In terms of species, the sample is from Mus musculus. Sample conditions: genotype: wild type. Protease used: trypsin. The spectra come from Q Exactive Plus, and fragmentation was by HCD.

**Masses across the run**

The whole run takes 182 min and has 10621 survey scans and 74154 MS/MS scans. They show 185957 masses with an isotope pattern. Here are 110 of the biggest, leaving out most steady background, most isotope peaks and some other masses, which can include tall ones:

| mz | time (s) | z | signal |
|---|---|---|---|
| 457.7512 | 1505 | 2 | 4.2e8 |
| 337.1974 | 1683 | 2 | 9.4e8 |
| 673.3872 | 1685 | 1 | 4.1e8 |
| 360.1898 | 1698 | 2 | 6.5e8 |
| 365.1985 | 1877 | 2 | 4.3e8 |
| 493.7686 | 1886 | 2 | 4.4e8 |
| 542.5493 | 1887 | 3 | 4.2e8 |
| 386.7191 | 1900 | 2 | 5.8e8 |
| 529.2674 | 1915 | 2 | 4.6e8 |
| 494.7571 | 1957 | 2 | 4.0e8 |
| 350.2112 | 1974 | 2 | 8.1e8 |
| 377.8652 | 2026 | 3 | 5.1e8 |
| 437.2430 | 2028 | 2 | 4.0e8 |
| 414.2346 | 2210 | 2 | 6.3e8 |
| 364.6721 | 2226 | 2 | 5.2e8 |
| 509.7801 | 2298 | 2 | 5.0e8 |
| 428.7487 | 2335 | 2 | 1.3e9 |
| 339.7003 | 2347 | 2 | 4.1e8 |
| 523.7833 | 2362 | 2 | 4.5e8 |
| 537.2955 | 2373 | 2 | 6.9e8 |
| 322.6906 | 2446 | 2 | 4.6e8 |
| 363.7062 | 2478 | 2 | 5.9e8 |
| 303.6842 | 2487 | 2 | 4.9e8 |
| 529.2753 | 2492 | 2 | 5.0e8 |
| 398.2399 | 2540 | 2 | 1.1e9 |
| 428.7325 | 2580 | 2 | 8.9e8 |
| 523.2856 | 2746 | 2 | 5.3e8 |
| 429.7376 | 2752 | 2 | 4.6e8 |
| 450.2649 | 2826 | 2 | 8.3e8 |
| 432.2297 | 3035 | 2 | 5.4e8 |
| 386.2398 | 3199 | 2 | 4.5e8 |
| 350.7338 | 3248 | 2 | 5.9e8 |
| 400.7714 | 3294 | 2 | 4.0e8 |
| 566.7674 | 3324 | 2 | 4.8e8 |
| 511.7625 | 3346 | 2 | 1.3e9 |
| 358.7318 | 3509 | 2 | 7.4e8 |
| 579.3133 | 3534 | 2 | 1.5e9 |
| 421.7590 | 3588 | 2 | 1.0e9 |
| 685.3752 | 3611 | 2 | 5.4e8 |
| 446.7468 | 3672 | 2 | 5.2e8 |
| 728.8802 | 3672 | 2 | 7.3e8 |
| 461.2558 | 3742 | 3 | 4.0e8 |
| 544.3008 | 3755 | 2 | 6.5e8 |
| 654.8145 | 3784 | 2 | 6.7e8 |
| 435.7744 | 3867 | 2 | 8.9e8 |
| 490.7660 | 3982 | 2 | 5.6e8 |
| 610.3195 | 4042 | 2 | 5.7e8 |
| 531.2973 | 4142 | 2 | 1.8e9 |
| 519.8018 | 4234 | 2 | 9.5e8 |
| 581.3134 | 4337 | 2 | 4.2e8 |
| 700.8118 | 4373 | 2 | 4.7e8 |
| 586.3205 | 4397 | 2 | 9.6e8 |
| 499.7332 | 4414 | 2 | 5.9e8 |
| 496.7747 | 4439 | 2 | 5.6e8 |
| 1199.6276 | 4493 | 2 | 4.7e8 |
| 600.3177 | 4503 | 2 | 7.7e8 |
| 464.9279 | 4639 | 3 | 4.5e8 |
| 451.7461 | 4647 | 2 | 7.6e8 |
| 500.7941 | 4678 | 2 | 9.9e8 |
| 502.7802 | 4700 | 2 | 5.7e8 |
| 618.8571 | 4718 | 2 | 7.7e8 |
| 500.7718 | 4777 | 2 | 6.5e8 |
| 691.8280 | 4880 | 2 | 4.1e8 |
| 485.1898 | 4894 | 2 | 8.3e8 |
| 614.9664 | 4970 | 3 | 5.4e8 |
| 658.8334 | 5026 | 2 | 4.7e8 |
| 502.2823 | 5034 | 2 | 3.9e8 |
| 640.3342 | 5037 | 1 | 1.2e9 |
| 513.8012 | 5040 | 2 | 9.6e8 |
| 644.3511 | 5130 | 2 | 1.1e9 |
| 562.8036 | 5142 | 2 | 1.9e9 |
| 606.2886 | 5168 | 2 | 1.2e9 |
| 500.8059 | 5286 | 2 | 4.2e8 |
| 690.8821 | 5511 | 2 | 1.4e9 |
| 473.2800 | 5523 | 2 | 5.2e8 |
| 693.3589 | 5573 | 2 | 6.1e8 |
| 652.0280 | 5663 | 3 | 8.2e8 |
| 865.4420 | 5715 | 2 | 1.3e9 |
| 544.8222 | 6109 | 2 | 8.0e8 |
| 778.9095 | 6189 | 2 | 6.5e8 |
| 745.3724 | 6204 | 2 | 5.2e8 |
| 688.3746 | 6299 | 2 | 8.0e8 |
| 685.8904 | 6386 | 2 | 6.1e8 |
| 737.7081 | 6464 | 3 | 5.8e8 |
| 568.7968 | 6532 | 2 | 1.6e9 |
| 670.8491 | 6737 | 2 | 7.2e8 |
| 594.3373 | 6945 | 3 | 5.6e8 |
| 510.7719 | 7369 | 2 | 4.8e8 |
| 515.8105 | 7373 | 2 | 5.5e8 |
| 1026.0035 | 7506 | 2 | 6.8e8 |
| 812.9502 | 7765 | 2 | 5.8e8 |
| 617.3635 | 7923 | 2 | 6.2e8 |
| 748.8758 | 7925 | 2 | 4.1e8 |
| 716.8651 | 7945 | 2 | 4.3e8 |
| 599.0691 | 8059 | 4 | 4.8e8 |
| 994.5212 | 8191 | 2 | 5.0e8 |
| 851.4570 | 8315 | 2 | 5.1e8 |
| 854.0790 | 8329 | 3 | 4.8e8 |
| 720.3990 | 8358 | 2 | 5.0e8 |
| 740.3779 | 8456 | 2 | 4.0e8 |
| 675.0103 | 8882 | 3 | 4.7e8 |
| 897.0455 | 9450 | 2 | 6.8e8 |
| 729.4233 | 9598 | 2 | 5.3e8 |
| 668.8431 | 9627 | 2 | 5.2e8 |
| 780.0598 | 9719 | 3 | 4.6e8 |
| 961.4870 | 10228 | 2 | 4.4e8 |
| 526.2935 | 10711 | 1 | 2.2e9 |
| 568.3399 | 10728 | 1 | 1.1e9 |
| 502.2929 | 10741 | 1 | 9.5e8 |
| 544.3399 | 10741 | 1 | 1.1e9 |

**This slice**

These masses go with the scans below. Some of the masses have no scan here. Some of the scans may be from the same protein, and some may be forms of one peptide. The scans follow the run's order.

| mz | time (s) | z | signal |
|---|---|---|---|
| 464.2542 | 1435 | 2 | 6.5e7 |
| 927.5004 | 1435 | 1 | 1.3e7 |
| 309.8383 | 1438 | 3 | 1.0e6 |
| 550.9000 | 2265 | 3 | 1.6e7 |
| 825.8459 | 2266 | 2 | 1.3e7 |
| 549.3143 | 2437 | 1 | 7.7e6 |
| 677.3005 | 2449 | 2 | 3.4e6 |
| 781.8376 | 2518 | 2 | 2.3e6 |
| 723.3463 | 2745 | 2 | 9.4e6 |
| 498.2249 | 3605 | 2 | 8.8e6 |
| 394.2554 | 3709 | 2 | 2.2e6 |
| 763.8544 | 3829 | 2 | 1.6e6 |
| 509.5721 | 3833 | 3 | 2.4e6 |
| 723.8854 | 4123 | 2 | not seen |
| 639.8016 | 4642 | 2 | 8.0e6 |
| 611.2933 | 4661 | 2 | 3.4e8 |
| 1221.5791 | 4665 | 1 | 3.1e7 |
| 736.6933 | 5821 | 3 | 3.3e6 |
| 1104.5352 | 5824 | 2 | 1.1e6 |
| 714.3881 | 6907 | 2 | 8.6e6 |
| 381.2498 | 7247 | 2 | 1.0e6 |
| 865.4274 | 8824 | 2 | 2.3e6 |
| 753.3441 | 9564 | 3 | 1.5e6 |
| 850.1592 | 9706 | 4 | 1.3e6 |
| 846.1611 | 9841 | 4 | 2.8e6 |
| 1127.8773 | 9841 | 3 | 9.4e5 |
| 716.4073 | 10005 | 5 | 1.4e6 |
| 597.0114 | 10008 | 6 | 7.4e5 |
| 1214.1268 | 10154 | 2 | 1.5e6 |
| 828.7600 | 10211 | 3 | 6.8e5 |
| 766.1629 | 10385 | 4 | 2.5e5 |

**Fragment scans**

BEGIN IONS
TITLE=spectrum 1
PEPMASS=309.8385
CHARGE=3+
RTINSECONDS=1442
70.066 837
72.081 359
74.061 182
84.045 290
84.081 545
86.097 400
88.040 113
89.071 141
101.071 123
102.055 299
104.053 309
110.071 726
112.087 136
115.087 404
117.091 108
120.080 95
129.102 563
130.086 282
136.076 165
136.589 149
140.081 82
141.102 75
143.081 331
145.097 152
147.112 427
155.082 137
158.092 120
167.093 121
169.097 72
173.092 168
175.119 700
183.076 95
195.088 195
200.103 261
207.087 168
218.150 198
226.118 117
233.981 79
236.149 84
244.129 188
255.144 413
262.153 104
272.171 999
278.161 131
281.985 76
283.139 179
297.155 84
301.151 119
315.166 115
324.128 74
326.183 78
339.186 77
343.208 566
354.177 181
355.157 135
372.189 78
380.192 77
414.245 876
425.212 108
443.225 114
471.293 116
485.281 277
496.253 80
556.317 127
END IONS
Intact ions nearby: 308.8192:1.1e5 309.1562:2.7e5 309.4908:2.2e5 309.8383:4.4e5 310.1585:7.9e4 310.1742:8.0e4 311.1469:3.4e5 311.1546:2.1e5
Fragment assignments: {"y1 +R": 175.119, "y2 +P": 272.171, "y2²⁺": 136.589, "y3 +A": 343.208, "y4 +A": 414.245, "y5 +A": 485.281, "y6 +A": 556.317, "b2 +AQ": 200.103, "b3 +T": 301.151, "b4 +A": 372.189, "b5 +A": 443.225, "y1-NH3": 158.092, "y2-NH3": 255.144, "y3-NH3": 326.183, "b2-NH3": 183.076, "b3-H2O": 283.139, "b4-H2O": 354.177, "b4-NH3": 355.157, "b5-H2O": 425.212, "b6-H2O": 496.253, "internal AA-CO": 115.087, "internal AP-CO": 141.102, "internal AA": 143.081, "internal TA-CO": 145.097, "internal TA-H2O": 155.082, "internal AP": 169.097, "internal TA": 173.092, "internal TAA-H2O": 226.118, "internal TAA": 244.129, "internal TAAA": 315.166, "Imm-P": 70.066, "Imm-T": 74.061, "Imm-Q-NH3": 84.045, "Imm-Q": 101.071, "Imm-R-NH3": 112.087}
Putative peptide: AQTAAAAAPR, probability 99%

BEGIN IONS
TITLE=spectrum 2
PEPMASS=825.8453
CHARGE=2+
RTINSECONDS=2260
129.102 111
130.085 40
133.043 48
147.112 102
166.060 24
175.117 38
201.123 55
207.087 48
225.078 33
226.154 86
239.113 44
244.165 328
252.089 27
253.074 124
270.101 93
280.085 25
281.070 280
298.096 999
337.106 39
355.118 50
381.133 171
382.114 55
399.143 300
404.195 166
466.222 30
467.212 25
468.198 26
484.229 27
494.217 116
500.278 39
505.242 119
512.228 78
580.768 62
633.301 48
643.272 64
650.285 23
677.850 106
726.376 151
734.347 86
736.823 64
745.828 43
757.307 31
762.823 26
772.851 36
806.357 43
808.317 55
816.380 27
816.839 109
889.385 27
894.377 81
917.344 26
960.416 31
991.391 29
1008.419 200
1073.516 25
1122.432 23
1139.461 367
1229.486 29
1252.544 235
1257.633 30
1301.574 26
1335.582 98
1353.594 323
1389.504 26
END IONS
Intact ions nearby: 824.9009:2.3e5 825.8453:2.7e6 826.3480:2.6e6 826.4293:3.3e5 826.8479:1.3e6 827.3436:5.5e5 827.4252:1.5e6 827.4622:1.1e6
Fragment assignments: {"y1 +K": 147.112, "y2 +P": 244.165, "y3 +C[Carbamidomethyl]": 404.195, "y4 +T": 505.242, "y5 +Q": 633.301, "y6 +T": 734.347, "y7 +C[Carbamidomethyl]": 894.377, "y8 +N": 1008.419, "y9 +M": 1139.461, "y10 +I": 1252.544, "y11 +T": 1353.594, "y12²⁺ +H": 745.828, "b2 +C[Carbamidomethyl]H": 298.096, "b3 +T": 399.143, "b4 +I": 512.228, "b5 +M": 643.272, "b6 +N": 757.307, "b7 +C[Carbamidomethyl]": 917.344, "y1-H2O": 129.102, "y1-NH3": 130.085, "y2-H2O": 226.154, "y8-NH3": 991.391, "y9-NH3": 1122.432, "y11-H2O": 1335.582, "y12-H2O²⁺": 736.823, "b2-H2O": 280.085, "b3-H2O": 381.133, "b4-H2O": 494.217, "b10-H2O": 1229.486, "b11-H2O": 1389.504, "a1": 133.043, "a2": 270.101, "a4": 484.229, "parent-H2O²⁺": 816.839, "internal HT": 239.113}
Putative peptide: C[Carbamidomethyl]HTIMNC[Carbamidomethyl]TQTC[Carbamidomethyl]PK, probability 99%

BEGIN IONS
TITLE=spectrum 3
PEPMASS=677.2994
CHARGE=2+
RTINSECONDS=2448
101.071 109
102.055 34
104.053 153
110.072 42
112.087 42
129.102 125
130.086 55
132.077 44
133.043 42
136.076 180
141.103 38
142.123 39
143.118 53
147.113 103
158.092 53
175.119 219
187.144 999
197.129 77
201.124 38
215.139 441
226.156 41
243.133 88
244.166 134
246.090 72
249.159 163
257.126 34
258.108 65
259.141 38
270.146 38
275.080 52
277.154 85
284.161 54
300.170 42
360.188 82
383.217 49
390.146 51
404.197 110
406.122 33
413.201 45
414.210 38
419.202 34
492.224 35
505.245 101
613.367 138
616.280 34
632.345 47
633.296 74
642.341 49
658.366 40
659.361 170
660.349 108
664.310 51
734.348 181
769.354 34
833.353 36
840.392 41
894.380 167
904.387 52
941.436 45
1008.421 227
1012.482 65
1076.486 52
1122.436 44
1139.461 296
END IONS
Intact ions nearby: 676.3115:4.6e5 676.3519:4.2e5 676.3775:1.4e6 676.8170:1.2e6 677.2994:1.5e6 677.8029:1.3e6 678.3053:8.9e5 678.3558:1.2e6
Against scan 2, the neutral mass is about 297.09 Da lighter. Shared peaks include that scan's y2, y3, y4, y5, y6, y7, y8 and y9. Moved by the same mass: scan 2's b4 to 215.139 (b2 here).
Fragment assignments: {"y1 +K": 147.113, "y2 +P": 244.166, "y3 +C[Carbamidomethyl]": 404.197, "y4 +T": 505.245, "y5 +Q": 633.296, "y6 +T": 734.348, "y7 +C[Carbamidomethyl]": 894.380, "y8 +N": 1008.421, "y9 +M": 1139.461, "b2 +TI": 215.139, "y1-H2O": 129.102, "y1-NH3": 130.086, "y2-H2O": 226.156, "y5-NH3": 616.280, "y9-NH3": 1122.436, "b2-H2O": 197.129, "a2": 187.144, "internal MN": 246.090, "internal NC[Carbamidomethyl]": 275.080, "internal C[Carbamidomethyl]TQ": 390.146, "internal MNC[Carbamidomethyl]": 406.122, "Imm-Q": 101.071, "Imm-M": 104.053, "Imm-C(cam)": 133.043}
Putative peptide: TIMNC[Carbamidomethyl]TQTC[Carbamidomethyl]PK, probability 99%

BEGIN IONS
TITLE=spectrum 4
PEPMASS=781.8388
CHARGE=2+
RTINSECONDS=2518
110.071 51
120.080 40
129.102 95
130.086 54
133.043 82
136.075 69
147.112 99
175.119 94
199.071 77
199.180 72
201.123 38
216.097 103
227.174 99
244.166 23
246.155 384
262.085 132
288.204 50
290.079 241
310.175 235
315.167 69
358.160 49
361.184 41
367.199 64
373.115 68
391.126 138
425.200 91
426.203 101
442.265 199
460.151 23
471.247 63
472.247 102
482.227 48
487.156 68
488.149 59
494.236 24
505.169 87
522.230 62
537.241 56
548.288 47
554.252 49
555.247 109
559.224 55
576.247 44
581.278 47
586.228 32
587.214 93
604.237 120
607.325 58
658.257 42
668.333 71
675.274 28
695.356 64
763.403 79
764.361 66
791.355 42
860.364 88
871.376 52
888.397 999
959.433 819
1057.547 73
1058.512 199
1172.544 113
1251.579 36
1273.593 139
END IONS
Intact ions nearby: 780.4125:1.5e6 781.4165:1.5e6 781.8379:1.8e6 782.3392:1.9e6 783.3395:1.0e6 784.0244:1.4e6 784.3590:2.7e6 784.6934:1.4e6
Fragment assignments: {"y1 +R": 175.119, "y2 +A": 246.155, "y3 +D": 361.184, "y8": 888.397, "y9 +A": 959.433, "y11 +NV": 1172.544, "y12 +T": 1273.593, "b2 +C[Carbamidomethyl]E": 290.079, "b3 +T": 391.126, "b4 +N": 505.169, "b5 +V": 604.237, "b6 +A": 675.274, "y8-NH3": 871.376, "b3-H2O": 373.115, "b4-H2O": 487.156, "b5-H2O": 586.228, "b5-NH3": 587.214, "a1": 133.043, "a2": 262.085, "a5": 576.247, "internal TN": 216.097, "internal TNV": 315.167}
Putative peptide: C[Carbamidomethyl]ETNVAPNC[Carbamidomethyl]GVDAR, probability 99%

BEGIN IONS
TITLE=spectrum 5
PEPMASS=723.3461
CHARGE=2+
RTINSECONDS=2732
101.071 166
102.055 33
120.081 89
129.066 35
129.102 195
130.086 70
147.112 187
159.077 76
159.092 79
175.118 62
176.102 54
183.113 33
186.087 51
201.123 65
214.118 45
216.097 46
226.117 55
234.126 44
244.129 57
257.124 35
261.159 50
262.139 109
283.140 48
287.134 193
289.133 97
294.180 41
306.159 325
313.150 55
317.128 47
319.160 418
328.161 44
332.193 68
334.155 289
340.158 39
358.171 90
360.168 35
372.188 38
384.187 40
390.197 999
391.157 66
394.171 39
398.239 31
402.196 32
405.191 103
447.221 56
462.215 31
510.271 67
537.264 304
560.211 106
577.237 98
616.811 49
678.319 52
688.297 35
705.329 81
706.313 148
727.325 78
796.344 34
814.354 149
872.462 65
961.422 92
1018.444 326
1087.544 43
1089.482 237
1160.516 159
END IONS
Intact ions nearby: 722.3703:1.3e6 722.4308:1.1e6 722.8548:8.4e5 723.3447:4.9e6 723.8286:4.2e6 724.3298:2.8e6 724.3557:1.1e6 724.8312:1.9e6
Fragment assignments: none
Putative peptide: unidentified

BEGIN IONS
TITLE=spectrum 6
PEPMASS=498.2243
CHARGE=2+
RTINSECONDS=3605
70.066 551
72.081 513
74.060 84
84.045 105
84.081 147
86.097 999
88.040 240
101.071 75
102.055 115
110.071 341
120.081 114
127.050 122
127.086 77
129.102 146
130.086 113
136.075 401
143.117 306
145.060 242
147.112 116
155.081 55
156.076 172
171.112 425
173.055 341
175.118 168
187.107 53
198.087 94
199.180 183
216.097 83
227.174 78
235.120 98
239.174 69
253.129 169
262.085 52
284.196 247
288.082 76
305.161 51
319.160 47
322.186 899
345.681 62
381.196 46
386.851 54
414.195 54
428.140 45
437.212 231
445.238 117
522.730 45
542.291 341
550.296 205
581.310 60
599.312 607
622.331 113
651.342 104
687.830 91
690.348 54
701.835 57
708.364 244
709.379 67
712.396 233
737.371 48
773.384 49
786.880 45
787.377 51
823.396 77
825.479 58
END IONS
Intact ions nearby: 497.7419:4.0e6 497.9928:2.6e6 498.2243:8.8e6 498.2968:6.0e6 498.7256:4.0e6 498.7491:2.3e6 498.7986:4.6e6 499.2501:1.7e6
Fragment assignments: none
Putative peptide: unknown
A peptide near this m/z would explain some peaks: AVILGPPGSGK/2 at m/z 498.30, with y1 147.112, b2 171.112, b3 284.196, y5 445.238, y6 542.291, y7 599.312, y8 712.396, y9 825.479

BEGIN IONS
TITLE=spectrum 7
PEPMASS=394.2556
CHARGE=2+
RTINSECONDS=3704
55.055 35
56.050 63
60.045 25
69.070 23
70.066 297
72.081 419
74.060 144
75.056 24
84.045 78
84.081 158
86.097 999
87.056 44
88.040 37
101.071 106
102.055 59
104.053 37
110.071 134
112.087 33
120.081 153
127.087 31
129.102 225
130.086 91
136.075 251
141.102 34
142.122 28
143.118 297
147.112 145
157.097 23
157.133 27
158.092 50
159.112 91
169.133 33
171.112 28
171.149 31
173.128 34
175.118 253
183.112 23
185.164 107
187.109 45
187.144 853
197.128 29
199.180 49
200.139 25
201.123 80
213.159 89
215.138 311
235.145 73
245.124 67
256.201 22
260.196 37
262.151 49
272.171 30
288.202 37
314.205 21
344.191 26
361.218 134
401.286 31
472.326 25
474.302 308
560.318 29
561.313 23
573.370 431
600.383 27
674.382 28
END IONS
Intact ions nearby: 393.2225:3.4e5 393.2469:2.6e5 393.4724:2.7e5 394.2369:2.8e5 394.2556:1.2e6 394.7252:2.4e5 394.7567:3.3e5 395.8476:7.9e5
Fragment assignments: {"y1 +R": 175.118, "y2 +S": 262.151, "y3 +V": 361.218, "y4 +L": 474.302, "y5 +V": 573.370, "b2 +TL": 215.138, "b3 +V": 314.205, "y1-NH3": 158.092, "y2-NH3": 245.124, "y3-NH3": 344.191, "b2-H2O": 197.128, "a1": 74.060, "a2": 187.144, "internal VS-CO": 159.112, "internal LV-CO": 185.164, "internal VS": 187.109, "internal LV": 213.159, "Imm-S": 60.045, "Imm-V": 72.081, "Imm-L/I": 86.097, "Imm-R-NH3": 112.087}
Putative peptide: TLVLVSR, probability 99%

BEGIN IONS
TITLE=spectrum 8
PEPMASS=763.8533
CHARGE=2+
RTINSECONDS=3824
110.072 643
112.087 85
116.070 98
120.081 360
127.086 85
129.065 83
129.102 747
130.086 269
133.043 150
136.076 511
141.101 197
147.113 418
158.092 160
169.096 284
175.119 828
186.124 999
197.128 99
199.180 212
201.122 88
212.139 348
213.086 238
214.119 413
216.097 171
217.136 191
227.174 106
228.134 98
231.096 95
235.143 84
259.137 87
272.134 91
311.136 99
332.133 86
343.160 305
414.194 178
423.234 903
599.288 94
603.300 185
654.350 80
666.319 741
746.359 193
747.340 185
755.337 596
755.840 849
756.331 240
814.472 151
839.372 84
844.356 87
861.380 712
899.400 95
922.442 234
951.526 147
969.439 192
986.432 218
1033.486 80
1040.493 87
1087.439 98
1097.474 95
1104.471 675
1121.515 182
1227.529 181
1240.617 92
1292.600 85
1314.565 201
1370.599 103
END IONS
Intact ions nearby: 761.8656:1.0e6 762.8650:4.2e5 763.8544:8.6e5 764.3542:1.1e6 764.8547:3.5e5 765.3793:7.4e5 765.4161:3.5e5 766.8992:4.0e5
Fragment assignments: {"y1 +R": 175.119, "y3 +FT": 423.234, "y5 +QD": 666.319, "y11": 1370.599, "b2 +RD": 272.134, "b5 +VNN": 599.288, "b6 +F": 746.359, "b7 +D": 861.380, "b9 +QD": 1104.471, "y1-NH3": 158.092, "y2-NH3": 259.137, "b7-NH3": 844.356, "b9-NH3": 1087.439, "parent-NH3²⁺": 755.337, "Imm-R-NH3": 112.087, "Imm-F": 120.081, "parent-NH3²⁺ 13C": 755.840}
Putative peptide: RDVNNFDQDFTR, probability 99%

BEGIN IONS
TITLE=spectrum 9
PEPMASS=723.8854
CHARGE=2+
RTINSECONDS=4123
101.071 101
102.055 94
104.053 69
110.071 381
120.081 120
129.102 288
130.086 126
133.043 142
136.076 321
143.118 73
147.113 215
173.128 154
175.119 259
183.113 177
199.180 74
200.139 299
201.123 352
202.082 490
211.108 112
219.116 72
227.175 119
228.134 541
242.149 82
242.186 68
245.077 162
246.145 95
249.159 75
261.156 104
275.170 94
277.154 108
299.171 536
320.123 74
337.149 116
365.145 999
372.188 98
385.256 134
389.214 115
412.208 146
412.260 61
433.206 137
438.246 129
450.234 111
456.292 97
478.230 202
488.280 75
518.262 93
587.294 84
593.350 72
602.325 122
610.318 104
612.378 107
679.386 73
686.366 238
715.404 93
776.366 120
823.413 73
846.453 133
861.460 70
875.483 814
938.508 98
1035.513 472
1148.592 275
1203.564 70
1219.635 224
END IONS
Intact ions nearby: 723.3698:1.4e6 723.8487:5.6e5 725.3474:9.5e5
Fragment assignments: {"y1 +R": 175.119, "y3 +PL": 385.256, "y4 +A": 456.292, "y5 +H": 593.350, "y8 +PAN": 875.483, "y8²⁺": 438.246, "y9 +C[Carbamidomethyl]": 1035.513, "y9²⁺": 518.262, "y10 +L": 1148.592, "y11 +A": 1219.635, "y11²⁺": 610.318, "b2 +NL": 228.134, "b3 +A": 299.171, "b4 +L": 412.260, "b2-NH3": 211.108, "a2": 200.139, "Imm-H": 110.071, "Imm-C(cam)": 133.043}
Putative peptide: NLALC[Carbamidomethyl]PANHAPLR, probability 99%

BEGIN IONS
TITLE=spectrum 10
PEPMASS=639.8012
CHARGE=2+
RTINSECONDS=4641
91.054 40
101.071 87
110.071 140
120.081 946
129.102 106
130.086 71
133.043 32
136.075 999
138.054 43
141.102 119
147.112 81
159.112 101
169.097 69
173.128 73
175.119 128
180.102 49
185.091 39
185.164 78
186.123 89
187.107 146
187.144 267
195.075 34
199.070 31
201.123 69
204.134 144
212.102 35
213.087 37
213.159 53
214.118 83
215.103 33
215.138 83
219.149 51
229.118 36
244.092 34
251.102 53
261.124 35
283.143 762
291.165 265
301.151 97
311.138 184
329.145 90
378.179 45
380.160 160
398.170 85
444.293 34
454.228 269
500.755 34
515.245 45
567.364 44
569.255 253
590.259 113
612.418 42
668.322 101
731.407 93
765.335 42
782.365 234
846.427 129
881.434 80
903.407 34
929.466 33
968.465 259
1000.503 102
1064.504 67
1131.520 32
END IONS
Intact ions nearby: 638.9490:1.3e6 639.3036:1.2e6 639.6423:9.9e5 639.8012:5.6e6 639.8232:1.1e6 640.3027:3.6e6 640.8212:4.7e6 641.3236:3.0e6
Fragment assignments: none
Putative peptide: not identified

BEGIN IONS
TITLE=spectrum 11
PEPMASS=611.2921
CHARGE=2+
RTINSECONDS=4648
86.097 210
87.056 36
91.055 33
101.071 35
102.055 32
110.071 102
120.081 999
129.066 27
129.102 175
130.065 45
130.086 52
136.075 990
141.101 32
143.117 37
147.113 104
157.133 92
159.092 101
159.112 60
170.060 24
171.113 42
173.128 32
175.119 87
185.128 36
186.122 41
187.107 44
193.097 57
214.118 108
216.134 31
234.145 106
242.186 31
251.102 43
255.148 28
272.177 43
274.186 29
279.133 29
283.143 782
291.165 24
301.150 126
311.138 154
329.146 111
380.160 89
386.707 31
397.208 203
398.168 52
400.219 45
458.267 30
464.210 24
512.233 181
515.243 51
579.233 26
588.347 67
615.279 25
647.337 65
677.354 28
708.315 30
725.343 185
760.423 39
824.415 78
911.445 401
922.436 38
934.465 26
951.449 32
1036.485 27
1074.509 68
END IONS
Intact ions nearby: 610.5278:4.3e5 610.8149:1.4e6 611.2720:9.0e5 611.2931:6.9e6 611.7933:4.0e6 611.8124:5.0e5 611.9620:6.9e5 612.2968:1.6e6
Fragment assignments: {"y1 +K": 147.113, "y2 +S": 234.145, "y3 +Y": 397.208, "y4 +D": 512.233, "y6 +NV": 725.343, "y7 +V": 824.415, "y8 +S": 911.445, "y9 +Y": 1074.509, "b2 +FY": 311.138, "b3 +S": 398.168, "y1-H2O": 129.102, "y1-NH3": 130.086, "y2-H2O": 216.134, "y6-NH3": 708.315, "b3-H2O": 380.160, "a2": 283.143, "internal SV-CO": 159.112, "internal VN-CO": 186.122, "internal SV": 187.107, "internal VN": 214.118, "internal YS": 251.102, "internal SVN": 301.150, "internal NVD": 329.146, "internal SVNV": 400.219, "internal YSVN": 464.210, "Imm-N": 87.056, "Imm-F": 120.081, "Imm-Y": 136.075}
Putative peptide: FYSVNVDYSK, probability 99%

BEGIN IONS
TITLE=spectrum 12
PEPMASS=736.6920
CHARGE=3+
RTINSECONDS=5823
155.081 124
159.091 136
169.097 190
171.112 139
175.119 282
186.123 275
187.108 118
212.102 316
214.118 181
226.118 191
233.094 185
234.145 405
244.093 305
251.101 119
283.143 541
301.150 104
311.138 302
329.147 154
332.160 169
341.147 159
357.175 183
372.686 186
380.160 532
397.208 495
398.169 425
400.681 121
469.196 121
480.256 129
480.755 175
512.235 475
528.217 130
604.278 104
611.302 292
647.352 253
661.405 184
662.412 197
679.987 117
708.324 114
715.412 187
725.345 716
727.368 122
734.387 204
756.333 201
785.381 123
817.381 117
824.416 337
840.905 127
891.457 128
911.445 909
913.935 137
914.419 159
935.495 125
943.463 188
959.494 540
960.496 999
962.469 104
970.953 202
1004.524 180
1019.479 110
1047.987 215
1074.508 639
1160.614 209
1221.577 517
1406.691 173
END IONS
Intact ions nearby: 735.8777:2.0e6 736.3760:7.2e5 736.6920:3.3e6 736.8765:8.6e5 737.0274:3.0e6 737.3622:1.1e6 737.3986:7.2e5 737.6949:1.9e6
Compared with scan 11, the neutral mass is about 986.48 Da heavier. Recurring here: scan 11's y2, y3, y4, y6, y7, y8 and y9.
Fragment assignments: {"y2 +SK": 234.145, "y3 +Y": 397.208, "y4 +D": 512.235, "y5 +V": 611.302, "y6 +N": 725.345, "y7 +V": 824.416, "y8 +S": 911.445, "y9 +Y": 1074.508, "y10 +F": 1221.577, "y11 +K[Carbamidomethyl]": 1406.691, "y12²⁺ +Y": 785.381, "y14²⁺ +EQ": 913.935, "y15²⁺ +N": 970.953, "y16²⁺ +P": 1019.479, "y16³⁺": 679.987, "y17²⁺ +G": 1047.987, "b2 +LG": 171.112, "y6-NH3": 708.324, "y13-NH3²⁺": 840.905, "internal SVN": 301.150, "internal NVD": 329.147, "internal PNE": 341.147, "internal FYS-H2O": 380.160, "internal FYS": 398.169, "internal PNEQYK[Carbamidomethyl]": 817.381}
Putative peptide: LGPNEQYK[Carbamidomethyl]FYSVNVDYSK, probability 90%

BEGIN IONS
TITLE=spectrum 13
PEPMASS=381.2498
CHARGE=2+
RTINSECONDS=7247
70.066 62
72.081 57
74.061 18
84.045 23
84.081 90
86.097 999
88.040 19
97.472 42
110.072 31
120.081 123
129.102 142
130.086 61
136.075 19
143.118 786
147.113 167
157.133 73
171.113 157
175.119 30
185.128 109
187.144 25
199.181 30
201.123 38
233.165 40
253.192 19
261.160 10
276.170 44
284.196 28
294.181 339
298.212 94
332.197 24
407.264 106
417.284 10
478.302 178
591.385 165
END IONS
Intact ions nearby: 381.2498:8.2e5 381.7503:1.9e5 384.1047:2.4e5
Fragment assignments: {"y1 +K": 147.113, "y2 +F": 294.181, "y3 +I": 407.264, "y4 +A": 478.302, "y5 +L": 591.385, "b2 +GL": 171.113, "b3 +L": 284.196, "y1-H2O": 129.102, "y1-NH3": 130.086, "y2-H2O": 276.170, "a2": 143.118, "internal LA-CO": 157.133, "internal LA": 185.128, "internal IF-CO": 233.165, "internal IF": 261.160, "internal LLA": 298.212, "internal AIF": 332.197, "Imm-K-NH3": 84.081, "Imm-L/I": 86.097, "Imm-F": 120.081}
Putative peptide: GLLAIFK, probability 98%

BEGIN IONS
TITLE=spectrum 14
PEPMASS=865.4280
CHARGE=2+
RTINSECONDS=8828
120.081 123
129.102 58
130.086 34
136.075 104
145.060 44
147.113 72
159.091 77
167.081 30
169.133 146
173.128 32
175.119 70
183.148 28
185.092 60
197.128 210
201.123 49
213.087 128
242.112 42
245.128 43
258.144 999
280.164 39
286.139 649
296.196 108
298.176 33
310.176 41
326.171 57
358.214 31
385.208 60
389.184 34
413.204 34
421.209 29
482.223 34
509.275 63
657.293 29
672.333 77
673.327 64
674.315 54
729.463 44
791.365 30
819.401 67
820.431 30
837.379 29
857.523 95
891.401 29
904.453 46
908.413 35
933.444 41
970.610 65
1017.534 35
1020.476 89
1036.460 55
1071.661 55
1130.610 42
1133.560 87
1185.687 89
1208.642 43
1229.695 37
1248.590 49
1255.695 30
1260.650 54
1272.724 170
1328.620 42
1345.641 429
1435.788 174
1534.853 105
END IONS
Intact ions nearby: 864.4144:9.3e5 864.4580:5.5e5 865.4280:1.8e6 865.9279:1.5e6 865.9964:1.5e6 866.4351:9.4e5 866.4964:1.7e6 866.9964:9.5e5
Fragment assignments: {"y1 +K": 147.113, "y2 +Y": 310.176, "y4 +AQ": 509.275, "y5 +Y": 672.333, "y6 +F": 819.401, "y7 +N": 933.444, "y8 +S": 1020.476, "y9 +L": 1133.560, "y10 +D": 1248.590, "y11 +P": 1345.641, "y11²⁺": 673.327, "b2 +[Carbamidomethyl]-DL": 286.139, "b3 +V": 385.208, "y1-H2O": 129.102, "y1-NH3": 130.086, "y3-NH3": 421.209, "y11-NH3": 1328.620, "a1": 145.060, "a2": 258.144, "internal VP-CO": 169.133, "internal LS-CO": 173.128, "internal PD-CO": 185.092, "internal VP": 197.128, "internal LS": 201.123, "internal PD": 213.087, "internal PDL": 326.171, "internal PDLS": 413.204, "internal PDLSNF": 674.315, "Imm-F": 120.081, "Imm-Y": 136.075}
Putative peptide: [Carbamidomethyl]-DLVPDLSNFYAQYK, probability 65% / D[Carbamidomethyl]LVPDLSNFYAQYK, probability 5% / anything else, probability 30%
The peaks do not settle the modification site.

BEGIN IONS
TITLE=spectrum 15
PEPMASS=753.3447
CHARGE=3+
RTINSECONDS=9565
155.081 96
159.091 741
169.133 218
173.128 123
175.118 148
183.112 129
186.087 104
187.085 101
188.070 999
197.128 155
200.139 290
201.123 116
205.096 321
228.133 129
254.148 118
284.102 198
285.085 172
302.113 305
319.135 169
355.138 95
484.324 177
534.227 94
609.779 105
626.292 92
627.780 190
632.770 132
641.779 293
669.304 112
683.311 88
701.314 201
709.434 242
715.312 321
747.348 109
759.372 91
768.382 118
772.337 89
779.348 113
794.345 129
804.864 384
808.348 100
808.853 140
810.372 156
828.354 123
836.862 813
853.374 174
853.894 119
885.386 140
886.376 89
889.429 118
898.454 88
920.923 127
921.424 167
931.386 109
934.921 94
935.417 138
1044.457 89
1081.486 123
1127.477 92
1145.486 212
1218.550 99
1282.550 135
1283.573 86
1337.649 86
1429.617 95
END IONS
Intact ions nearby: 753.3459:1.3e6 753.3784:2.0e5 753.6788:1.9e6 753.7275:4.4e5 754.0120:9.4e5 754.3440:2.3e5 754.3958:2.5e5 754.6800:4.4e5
Fragment assignments: {"y1 +W": 205.096, "y2 +N": 319.135, "b4": 534.227, "b6 +YL": 810.372, "b8 +M[Oxidation]S": 1044.457, "b9 +T": 1145.486, "b10 +H": 1282.550, "b10²⁺": 641.779, "b11 +F": 1429.617, "b11²⁺": 715.312, "b12²⁺ +W": 808.348, "b13²⁺ +G": 836.862, "b14²⁺ +P": 885.386, "b15²⁺ +V": 934.921, "y1-H2O": 187.085, "y2-NH3": 302.113, "y6-NH3": 626.292, "y11-H2O": 1283.573, "y14-H2O²⁺": 853.894, "b9-CH4SO": 1081.486, "b9-H2O": 1127.477, "b10-CH4SO": 1218.550, "b10-H2O²⁺": 632.770, "b13-NH3²⁺": 828.354, "internal GP": 155.081, "internal PV-CO": 169.133, "internal AN": 186.087, "internal PV": 197.128, "internal GPV": 254.148, "Imm-W": 159.091, "b12²⁺ 13C": 808.853, "b15²⁺ 13C": 935.417}
Putative peptide: DFRDYLM[Oxidation]STHFWGPVANW, probability 99%

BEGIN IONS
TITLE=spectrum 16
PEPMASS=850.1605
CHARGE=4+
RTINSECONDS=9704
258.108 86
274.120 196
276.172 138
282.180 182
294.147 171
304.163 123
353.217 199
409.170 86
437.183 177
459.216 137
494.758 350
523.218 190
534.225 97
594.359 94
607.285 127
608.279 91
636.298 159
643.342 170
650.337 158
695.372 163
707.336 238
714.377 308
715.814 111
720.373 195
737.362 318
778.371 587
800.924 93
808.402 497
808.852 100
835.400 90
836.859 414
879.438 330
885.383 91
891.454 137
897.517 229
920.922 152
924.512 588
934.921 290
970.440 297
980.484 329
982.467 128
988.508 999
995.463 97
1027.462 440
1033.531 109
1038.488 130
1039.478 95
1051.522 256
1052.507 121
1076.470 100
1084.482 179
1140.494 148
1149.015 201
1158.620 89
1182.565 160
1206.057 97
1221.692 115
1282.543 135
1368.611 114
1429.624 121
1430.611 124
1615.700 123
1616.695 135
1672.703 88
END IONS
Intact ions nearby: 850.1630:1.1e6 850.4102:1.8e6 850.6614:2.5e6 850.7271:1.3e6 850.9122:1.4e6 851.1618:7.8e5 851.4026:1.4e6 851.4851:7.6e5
Compared with scan 15, this peptide measures about 1139.60 Da heavier. Recurring here: that scan's b4, b10, b11, b13²⁺, b14²⁺ and b15²⁺.
Fragment assignments: {"y2 +M[Oxidation]K": 294.147, "y3 +D": 409.170, "y4 +N": 523.218, "y5 +I": 636.298, "y6 +A": 707.336, "y7 +A": 778.371, "y8 +I": 891.454, "y9 +P": 988.508, "y9²⁺": 494.758, "y11 +GL": 1158.620, "b4": 534.225, "b10": 1282.543, "b11 +F": 1429.624, "b12 +W": 1615.700, "b13 +G": 1672.703, "b13²⁺": 836.859, "b14²⁺ +P": 885.383, "b15²⁺ +V": 934.921, "b16²⁺ +A": 970.440, "b17²⁺ +N": 1027.462, "b19²⁺ +WG": 1149.015, "y4-CH4SO": 459.216, "y6-CH4SO": 643.342, "y7-CH4SO": 714.377, "y9-CH4SO": 924.512, "b19-NH3²⁺": 1140.494, "internal PIA": 282.180, "internal PIAA": 353.217, "b12 13C": 1616.695}
Putative peptide: DFRDYLM[Oxidation]STHFWGPVANWGLPIAAINDM[Oxidation]K, probability 99%

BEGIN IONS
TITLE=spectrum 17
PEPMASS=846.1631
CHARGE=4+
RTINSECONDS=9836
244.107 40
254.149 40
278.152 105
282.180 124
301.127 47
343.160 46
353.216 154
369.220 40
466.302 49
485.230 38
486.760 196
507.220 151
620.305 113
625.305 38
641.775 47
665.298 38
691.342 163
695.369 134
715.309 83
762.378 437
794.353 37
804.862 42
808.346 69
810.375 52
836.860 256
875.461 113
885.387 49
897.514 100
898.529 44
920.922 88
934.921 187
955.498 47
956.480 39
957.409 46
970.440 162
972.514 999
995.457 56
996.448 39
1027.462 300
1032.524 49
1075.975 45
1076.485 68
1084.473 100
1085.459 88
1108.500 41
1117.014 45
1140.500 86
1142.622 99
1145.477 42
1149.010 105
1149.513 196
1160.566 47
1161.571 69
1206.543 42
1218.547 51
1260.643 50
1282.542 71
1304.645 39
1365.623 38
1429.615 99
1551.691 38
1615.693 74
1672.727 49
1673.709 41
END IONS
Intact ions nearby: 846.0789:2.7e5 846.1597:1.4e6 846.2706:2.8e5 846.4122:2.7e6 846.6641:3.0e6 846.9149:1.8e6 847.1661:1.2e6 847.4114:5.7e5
Relative to scan 16, the neutral mass is about 15.99 Da lighter. Shared peaks include that scan's b12, b13, b13²⁺, b14²⁺, b15²⁺, b16²⁺, b17²⁺ and b19²⁺. Moved by the same mass: that scan's y2 to 278.152, y4 to 507.220, y5 to 620.305, y6 to 691.342, y7 to 762.378.
Fragment assignments: {"y2 +MK": 278.152, "y4 +ND": 507.220, "y5 +I": 620.305, "y6 +A": 691.342, "y7 +A": 762.378, "y8 +I": 875.461, "y9 +P": 972.514, "y9²⁺": 486.760, "y11 +GL": 1142.622, "b6": 810.375, "b7 +M[Oxidation]": 957.409, "b10 +STH": 1282.542, "b10²⁺": 641.775, "b11 +F": 1429.615, "b11²⁺": 715.309, "b12 +W": 1615.693, "b12²⁺": 808.346, "b13 +G": 1672.727, "b13²⁺": 836.860, "b14²⁺ +P": 885.387, "b15²⁺ +V": 934.921, "b16²⁺ +A": 970.440, "b17²⁺ +N": 1027.462, "b19²⁺ +WG": 1149.010, "b10-CH4SO": 1218.547, "b11-CH4SO": 1365.623, "b12-CH4SO": 1551.691, "b19-NH3²⁺": 1140.500, "internal WG": 244.107, "internal GPV": 254.149, "internal PIA": 282.180, "internal NW": 301.127, "internal IND": 343.160, "internal PIAA": 353.216, "internal PIAAI": 466.302, "internal PVANWG": 625.305, "b19²⁺ 13C": 1149.513}
Putative peptide: DFRDYLM[Oxidation]STHFWGPVANWGLPIAAINDMK, probability 99%

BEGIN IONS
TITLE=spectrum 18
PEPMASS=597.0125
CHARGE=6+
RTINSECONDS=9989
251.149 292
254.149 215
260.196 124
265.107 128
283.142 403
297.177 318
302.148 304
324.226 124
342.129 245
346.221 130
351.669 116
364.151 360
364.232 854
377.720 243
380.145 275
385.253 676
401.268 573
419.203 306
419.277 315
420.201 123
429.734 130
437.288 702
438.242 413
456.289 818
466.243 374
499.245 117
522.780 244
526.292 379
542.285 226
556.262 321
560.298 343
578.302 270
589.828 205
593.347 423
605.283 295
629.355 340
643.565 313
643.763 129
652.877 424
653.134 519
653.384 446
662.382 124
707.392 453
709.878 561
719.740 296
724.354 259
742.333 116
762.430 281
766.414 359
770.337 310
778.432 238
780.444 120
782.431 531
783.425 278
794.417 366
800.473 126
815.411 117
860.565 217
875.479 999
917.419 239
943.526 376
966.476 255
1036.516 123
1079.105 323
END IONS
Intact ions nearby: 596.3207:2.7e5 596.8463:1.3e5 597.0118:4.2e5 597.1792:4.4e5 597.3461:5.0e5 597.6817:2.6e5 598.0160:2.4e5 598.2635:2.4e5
Fragment assignments: {"y3 +PLR": 385.253, "y4 +A": 456.289, "y5 +H": 593.347, "y5²⁺": 297.177, "y6 +N": 707.392, "y7 +A": 778.432, "y8 +P": 875.479, "y8²⁺": 438.242, "y17²⁺": 943.526, "y17³⁺": 629.355, "y18³⁺ +V": 662.382, "y20²⁺ +AT": 1079.105, "y20³⁺": 719.740, "y21³⁺ +K": 762.430, "b3 +LLH": 364.232, "b7": 782.431, "b10²⁺ +WPL": 589.828, "y8-NH3²⁺": 429.734, "b3-H2O": 346.221, "internal PLI": 324.226, "internal HPPS": 419.203, "internal PPSHW": 605.283}
Putative peptide: LLHPPSHWPLIKATVGLIRNLALC[Carbamidomethyl]PANHAPLR with an M+1 precursor, probability 90%

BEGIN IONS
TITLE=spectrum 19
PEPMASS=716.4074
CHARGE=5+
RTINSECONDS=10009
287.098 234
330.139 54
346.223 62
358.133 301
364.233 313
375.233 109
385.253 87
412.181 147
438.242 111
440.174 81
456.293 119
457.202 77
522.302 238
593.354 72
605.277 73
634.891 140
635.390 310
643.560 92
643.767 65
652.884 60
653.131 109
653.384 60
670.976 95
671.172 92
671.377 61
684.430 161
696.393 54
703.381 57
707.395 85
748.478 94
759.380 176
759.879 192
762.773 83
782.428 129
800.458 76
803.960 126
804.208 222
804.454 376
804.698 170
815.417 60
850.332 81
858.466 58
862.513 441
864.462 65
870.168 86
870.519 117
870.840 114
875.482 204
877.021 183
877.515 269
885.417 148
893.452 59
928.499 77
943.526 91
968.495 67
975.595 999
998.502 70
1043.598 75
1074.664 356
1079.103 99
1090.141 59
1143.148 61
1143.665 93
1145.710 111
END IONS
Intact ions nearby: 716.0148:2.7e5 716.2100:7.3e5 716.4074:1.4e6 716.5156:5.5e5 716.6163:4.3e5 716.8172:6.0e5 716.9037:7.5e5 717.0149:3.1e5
Fragment assignments: {"y3 +PLR": 385.253, "y4 +A": 456.293, "y5 +H": 593.354, "y6 +N": 707.395, "y8 +PA": 875.482, "y8²⁺": 438.242, "y15²⁺": 858.466, "y17²⁺ +GL": 943.526, "y19²⁺ +TV": 1043.598, "y20²⁺ +A": 1079.103, "y21²⁺ +K": 1143.148, "y24³⁺ +PLI": 870.168, "b3 +LLH": 364.233, "b7": 782.428, "b8 +W": 968.495, "b3-H2O": 346.223}
Putative peptide: LLHPPSHWPLIKATVGLIRNLALC[Carbamidomethyl]PANHAPLR with an M+2 precursor, probability 90%

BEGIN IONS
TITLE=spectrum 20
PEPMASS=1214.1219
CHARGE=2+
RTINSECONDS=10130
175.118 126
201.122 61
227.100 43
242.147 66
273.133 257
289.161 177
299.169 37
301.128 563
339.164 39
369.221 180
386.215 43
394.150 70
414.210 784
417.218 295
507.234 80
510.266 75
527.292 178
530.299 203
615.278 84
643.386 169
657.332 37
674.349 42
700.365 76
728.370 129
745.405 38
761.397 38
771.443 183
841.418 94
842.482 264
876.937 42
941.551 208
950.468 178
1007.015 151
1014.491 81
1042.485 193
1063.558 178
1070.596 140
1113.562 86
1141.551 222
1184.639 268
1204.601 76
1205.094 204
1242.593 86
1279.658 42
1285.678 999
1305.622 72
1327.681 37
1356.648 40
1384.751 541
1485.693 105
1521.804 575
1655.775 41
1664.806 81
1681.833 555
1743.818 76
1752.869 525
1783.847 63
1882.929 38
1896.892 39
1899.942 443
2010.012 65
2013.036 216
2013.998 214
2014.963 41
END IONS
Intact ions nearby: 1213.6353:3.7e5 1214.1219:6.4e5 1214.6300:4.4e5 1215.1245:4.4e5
Fragment assignments: {"y1 +R": 175.118, "y3 +GG": 289.161, "y4 +Q": 417.218, "y5 +I": 530.299, "y6 +L": 643.386, "y7 +Q": 771.443, "y8 +A": 842.482, "y9 +V": 941.551, "y10 +E": 1070.596, "y11 +N": 1184.639, "y12 +T": 1285.678, "y13 +V": 1384.751, "y14 +H": 1521.804, "y14²⁺": 761.397, "y15 +C[Carbamidomethyl]": 1681.833, "y15²⁺": 841.418, "y16 +A": 1752.869, "y16²⁺": 876.937, "y17 +F": 1899.942, "y17²⁺": 950.468, "y18 +L": 2013.036, "y18²⁺": 1007.015, "y19²⁺ +L": 1063.558, "b2 +NW": 301.128, "b3 +L": 414.210, "b4 +L": 527.292, "b6 +FA": 745.405, "b8 +C[Carbamidomethyl]H": 1042.485, "b9 +V": 1141.551, "b10 +T": 1242.593, "b11 +N": 1356.648, "b12 +E": 1485.693, "b14 +VA": 1655.775, "b15 +Q": 1783.847, "b17 +LI": 2010.012, "y15-NH3": 1664.806, "y17-NH3": 1882.929, "b4-NH3": 510.266, "b5-NH3": 657.332, "b6-NH3": 728.370, "a2": 273.133, "a3": 386.215, "a8": 1014.491, "a9": 1113.562, "parent-H2O²⁺": 1204.601, "parent-NH3²⁺": 1205.094, "internal VT": 201.122, "internal QL": 242.147, "internal VAQ": 299.169}
Putative peptide: NWLLFAC[Carbamidomethyl]HVTNEVAQLIQGGR with an M+1 precursor, probability 90%

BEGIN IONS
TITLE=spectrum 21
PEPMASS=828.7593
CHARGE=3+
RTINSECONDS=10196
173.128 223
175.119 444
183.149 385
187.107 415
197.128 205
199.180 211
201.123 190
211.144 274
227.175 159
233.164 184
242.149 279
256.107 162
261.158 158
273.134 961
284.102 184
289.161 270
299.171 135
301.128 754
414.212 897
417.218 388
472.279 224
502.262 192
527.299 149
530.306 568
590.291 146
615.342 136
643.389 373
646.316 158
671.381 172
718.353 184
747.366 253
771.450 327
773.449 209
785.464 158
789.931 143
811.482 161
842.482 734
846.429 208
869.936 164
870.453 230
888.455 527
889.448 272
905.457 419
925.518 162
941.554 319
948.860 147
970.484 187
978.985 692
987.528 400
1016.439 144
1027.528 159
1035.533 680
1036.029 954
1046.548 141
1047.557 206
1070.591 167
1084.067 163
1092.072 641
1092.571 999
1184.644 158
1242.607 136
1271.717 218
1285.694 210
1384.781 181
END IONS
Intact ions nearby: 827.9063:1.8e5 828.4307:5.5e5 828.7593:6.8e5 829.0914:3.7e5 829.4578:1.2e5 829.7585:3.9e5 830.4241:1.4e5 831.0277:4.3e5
Fragment assignments: {"y1 +R": 175.119, "y3 +GG": 289.161, "y4 +Q": 417.218, "y5 +I": 530.306, "y6 +L": 643.389, "y7 +Q": 771.450, "y8 +A": 842.482, "y9 +V": 941.554, "y10 +E": 1070.591, "y11 +N": 1184.644, "y12 +T": 1285.694, "y13 +V": 1384.781, "y14²⁺ +H[Carbamidomethyl]": 789.931, "y15²⁺ +C[Carbamidomethyl]": 869.936, "y16²⁺ +A": 905.457, "y17²⁺ +F": 978.985, "y18²⁺ +L": 1035.533, "y19²⁺ +L": 1092.072, "y17-NH3²⁺": 970.484, "b2-H2O": 284.102, "internal VAQ": 299.171, "y18²⁺ 13C": 1036.029, "y19²⁺ 13C": 1092.571}
Putative peptide: DWLLFAC[Carbamidomethyl]H[Carbamidomethyl]VTNEVAQLIQGGR, probability 85% / anything else, probability 15%

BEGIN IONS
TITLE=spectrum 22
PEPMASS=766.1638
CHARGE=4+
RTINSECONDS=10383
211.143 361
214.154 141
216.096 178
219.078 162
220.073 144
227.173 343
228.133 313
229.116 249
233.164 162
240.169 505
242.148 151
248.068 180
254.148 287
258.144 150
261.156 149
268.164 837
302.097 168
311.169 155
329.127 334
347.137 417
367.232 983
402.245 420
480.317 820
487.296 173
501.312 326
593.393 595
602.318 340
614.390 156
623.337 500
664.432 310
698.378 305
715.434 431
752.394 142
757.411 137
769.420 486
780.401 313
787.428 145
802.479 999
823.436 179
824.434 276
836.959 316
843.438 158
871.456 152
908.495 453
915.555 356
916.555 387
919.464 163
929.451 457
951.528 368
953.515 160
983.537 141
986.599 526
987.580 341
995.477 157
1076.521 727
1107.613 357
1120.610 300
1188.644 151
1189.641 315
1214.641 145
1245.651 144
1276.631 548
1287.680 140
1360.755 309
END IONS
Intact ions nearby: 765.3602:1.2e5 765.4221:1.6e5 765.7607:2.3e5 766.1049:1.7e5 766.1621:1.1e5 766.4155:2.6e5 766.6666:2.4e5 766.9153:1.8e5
Fragment assignments: {"y6": 698.378, "y7 +A": 769.420, "y8 +C[Carbamidomethyl]": 929.451, "y9 +F": 1076.521, "y11 +SL": 1276.631, "b2 +C[Carbamidomethyl]S": 248.068, "b3 +V": 347.137, "b10": 1188.644, "b11 +G": 1245.651, "b11²⁺": 623.337, "b14²⁺ +ITN": 787.428, "b15²⁺ +V": 836.959, "y7-NH3": 752.394, "y15-H2O²⁺": 843.438, "b3-H2O": 329.127, "a2": 220.073, "internal SVA": 258.144}
Putative peptide: C[Carbamidomethyl]SVALLFRQLGITNVLSLFC[Carbamidomethyl]AALTEHK, probability 90%

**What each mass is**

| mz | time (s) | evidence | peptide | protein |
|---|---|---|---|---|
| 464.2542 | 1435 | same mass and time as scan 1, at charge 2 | AQTAAAAAPR | Sdhb |
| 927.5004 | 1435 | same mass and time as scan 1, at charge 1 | AQTAAAAAPR | Sdhb |
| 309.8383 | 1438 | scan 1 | AQTAAAAAPR | Sdhb |
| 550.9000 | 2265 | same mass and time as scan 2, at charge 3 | C[Carbamidomethyl]HTIMNC[Carbamidomethyl]TQTC[Carbamidomethyl]PK | Sdhb |
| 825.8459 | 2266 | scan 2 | C[Carbamidomethyl]HTIMNC[Carbamidomethyl]TQTC[Carbamidomethyl]PK | Sdhb |
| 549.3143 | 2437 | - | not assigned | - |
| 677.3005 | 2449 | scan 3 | TIMNC[Carbamidomethyl]TQTC[Carbamidomethyl]PK | Sdhb |
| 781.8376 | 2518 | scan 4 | C[Carbamidomethyl]ETNVAPNC[Carbamidomethyl]GVDAR | Prkce |
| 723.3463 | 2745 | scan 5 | not assigned | - |
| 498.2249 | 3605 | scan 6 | not assigned | - |
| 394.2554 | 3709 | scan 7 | TLVLVSR | Sbf1 |
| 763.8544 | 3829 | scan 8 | RDVNNFDQDFTR | Prkce |
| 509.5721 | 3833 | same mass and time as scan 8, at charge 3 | RDVNNFDQDFTR | Prkce |
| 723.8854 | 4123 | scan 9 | NLALC[Carbamidomethyl]PANHAPLR | Ctnnb1 |
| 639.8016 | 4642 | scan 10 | not assigned | - |
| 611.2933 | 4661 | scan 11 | FYSVNVDYSK | Ndufa4 |
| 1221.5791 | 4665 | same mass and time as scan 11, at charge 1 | FYSVNVDYSK | Ndufa4 |
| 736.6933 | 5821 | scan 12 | LGPNEQYK[Carbamidomethyl]FYSVNVDYSK | Ndufa4 |
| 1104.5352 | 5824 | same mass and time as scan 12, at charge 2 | LGPNEQYK[Carbamidomethyl]FYSVNVDYSK | Ndufa4 |
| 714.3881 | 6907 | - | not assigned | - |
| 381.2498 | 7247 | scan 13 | GLLAIFK | Ctnnb1 (or a close relative) |
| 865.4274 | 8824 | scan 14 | [Carbamidomethyl]-DLVPDLSNFYAQYK (uncertain) | Sdhb, if the peptide is right |
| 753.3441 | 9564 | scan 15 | DFRDYLM[Oxidation]STHFWGPVANW | Mpc1 |
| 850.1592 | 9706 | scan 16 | DFRDYLM[Oxidation]STHFWGPVANWGLPIAAINDM[Oxidation]K | Mpc1 |
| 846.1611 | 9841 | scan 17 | DFRDYLM[Oxidation]STHFWGPVANWGLPIAAINDMK | Mpc1 |
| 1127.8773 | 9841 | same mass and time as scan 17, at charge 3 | DFRDYLM[Oxidation]STHFWGPVANWGLPIAAINDMK | Mpc1 |
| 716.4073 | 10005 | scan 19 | LLHPPSHWPLIKATVGLIRNLALC[Carbamidomethyl]PANHAPLR with an M+2 precursor | Ctnnb1 |
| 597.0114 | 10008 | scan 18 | LLHPPSHWPLIKATVGLIRNLALC[Carbamidomethyl]PANHAPLR with an M+1 precursor | Ctnnb1 |
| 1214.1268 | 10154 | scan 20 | NWLLFAC[Carbamidomethyl]HVTNEVAQLIQGGR with an M+1 precursor | Mpc1 |
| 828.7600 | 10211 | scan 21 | DWLLFAC[Carbamidomethyl]H[Carbamidomethyl]VTNEVAQLIQGGR | Mpc1 (or a close relative) |
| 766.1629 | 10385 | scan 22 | C[Carbamidomethyl]SVALLFRQLGITNVLSLFC[Carbamidomethyl]AALTEHK | Sbf1 |

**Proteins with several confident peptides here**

- Scans 1, 2 and 3: 3 peptides of Succinate dehydrogenase [ubiquinone] iron-sulfur subunit, mitochondrial (Sdhb, Q9CQA3). These scans cover residues 31-40 and 245-257 of its 282 residues. Scan 14 may belong here too.
- Scans 4 and 8: 2 peptides of Protein kinase C epsilon type (Prkce, P16054). These scans cover residues 284-297 and 693-704 of its 737 residues.
- Scans 7 and 22: 2 peptides of Myotubularin-related protein 5 (Sbf1, Q6ZPE2). These scans cover residues 132-138 and 209-235 of its 1867 residues.
- Scans 9, 13, 18 and 19: 3 peptides of Catenin beta-1 (Ctnnb1, Q02248). These scans cover residues 227-233 and 497-528 of its 781 residues. 1 of the peptides could also come from a close relative.
- Scans 11 and 12: 2 peptides of Cytochrome c oxidase subunit NDUFA4 (Ndufa4, Q62425). These scans cover residues 57-74 of its 82 residues.
- Scans 15, 16, 17, 20 and 21: 4 peptides of Mitochondrial pyruvate carrier 1 (Mpc1, P63030). These scans cover residues 17-45 and 77-97 of its 109 residues. 1 of the peptides could also come from a close relative.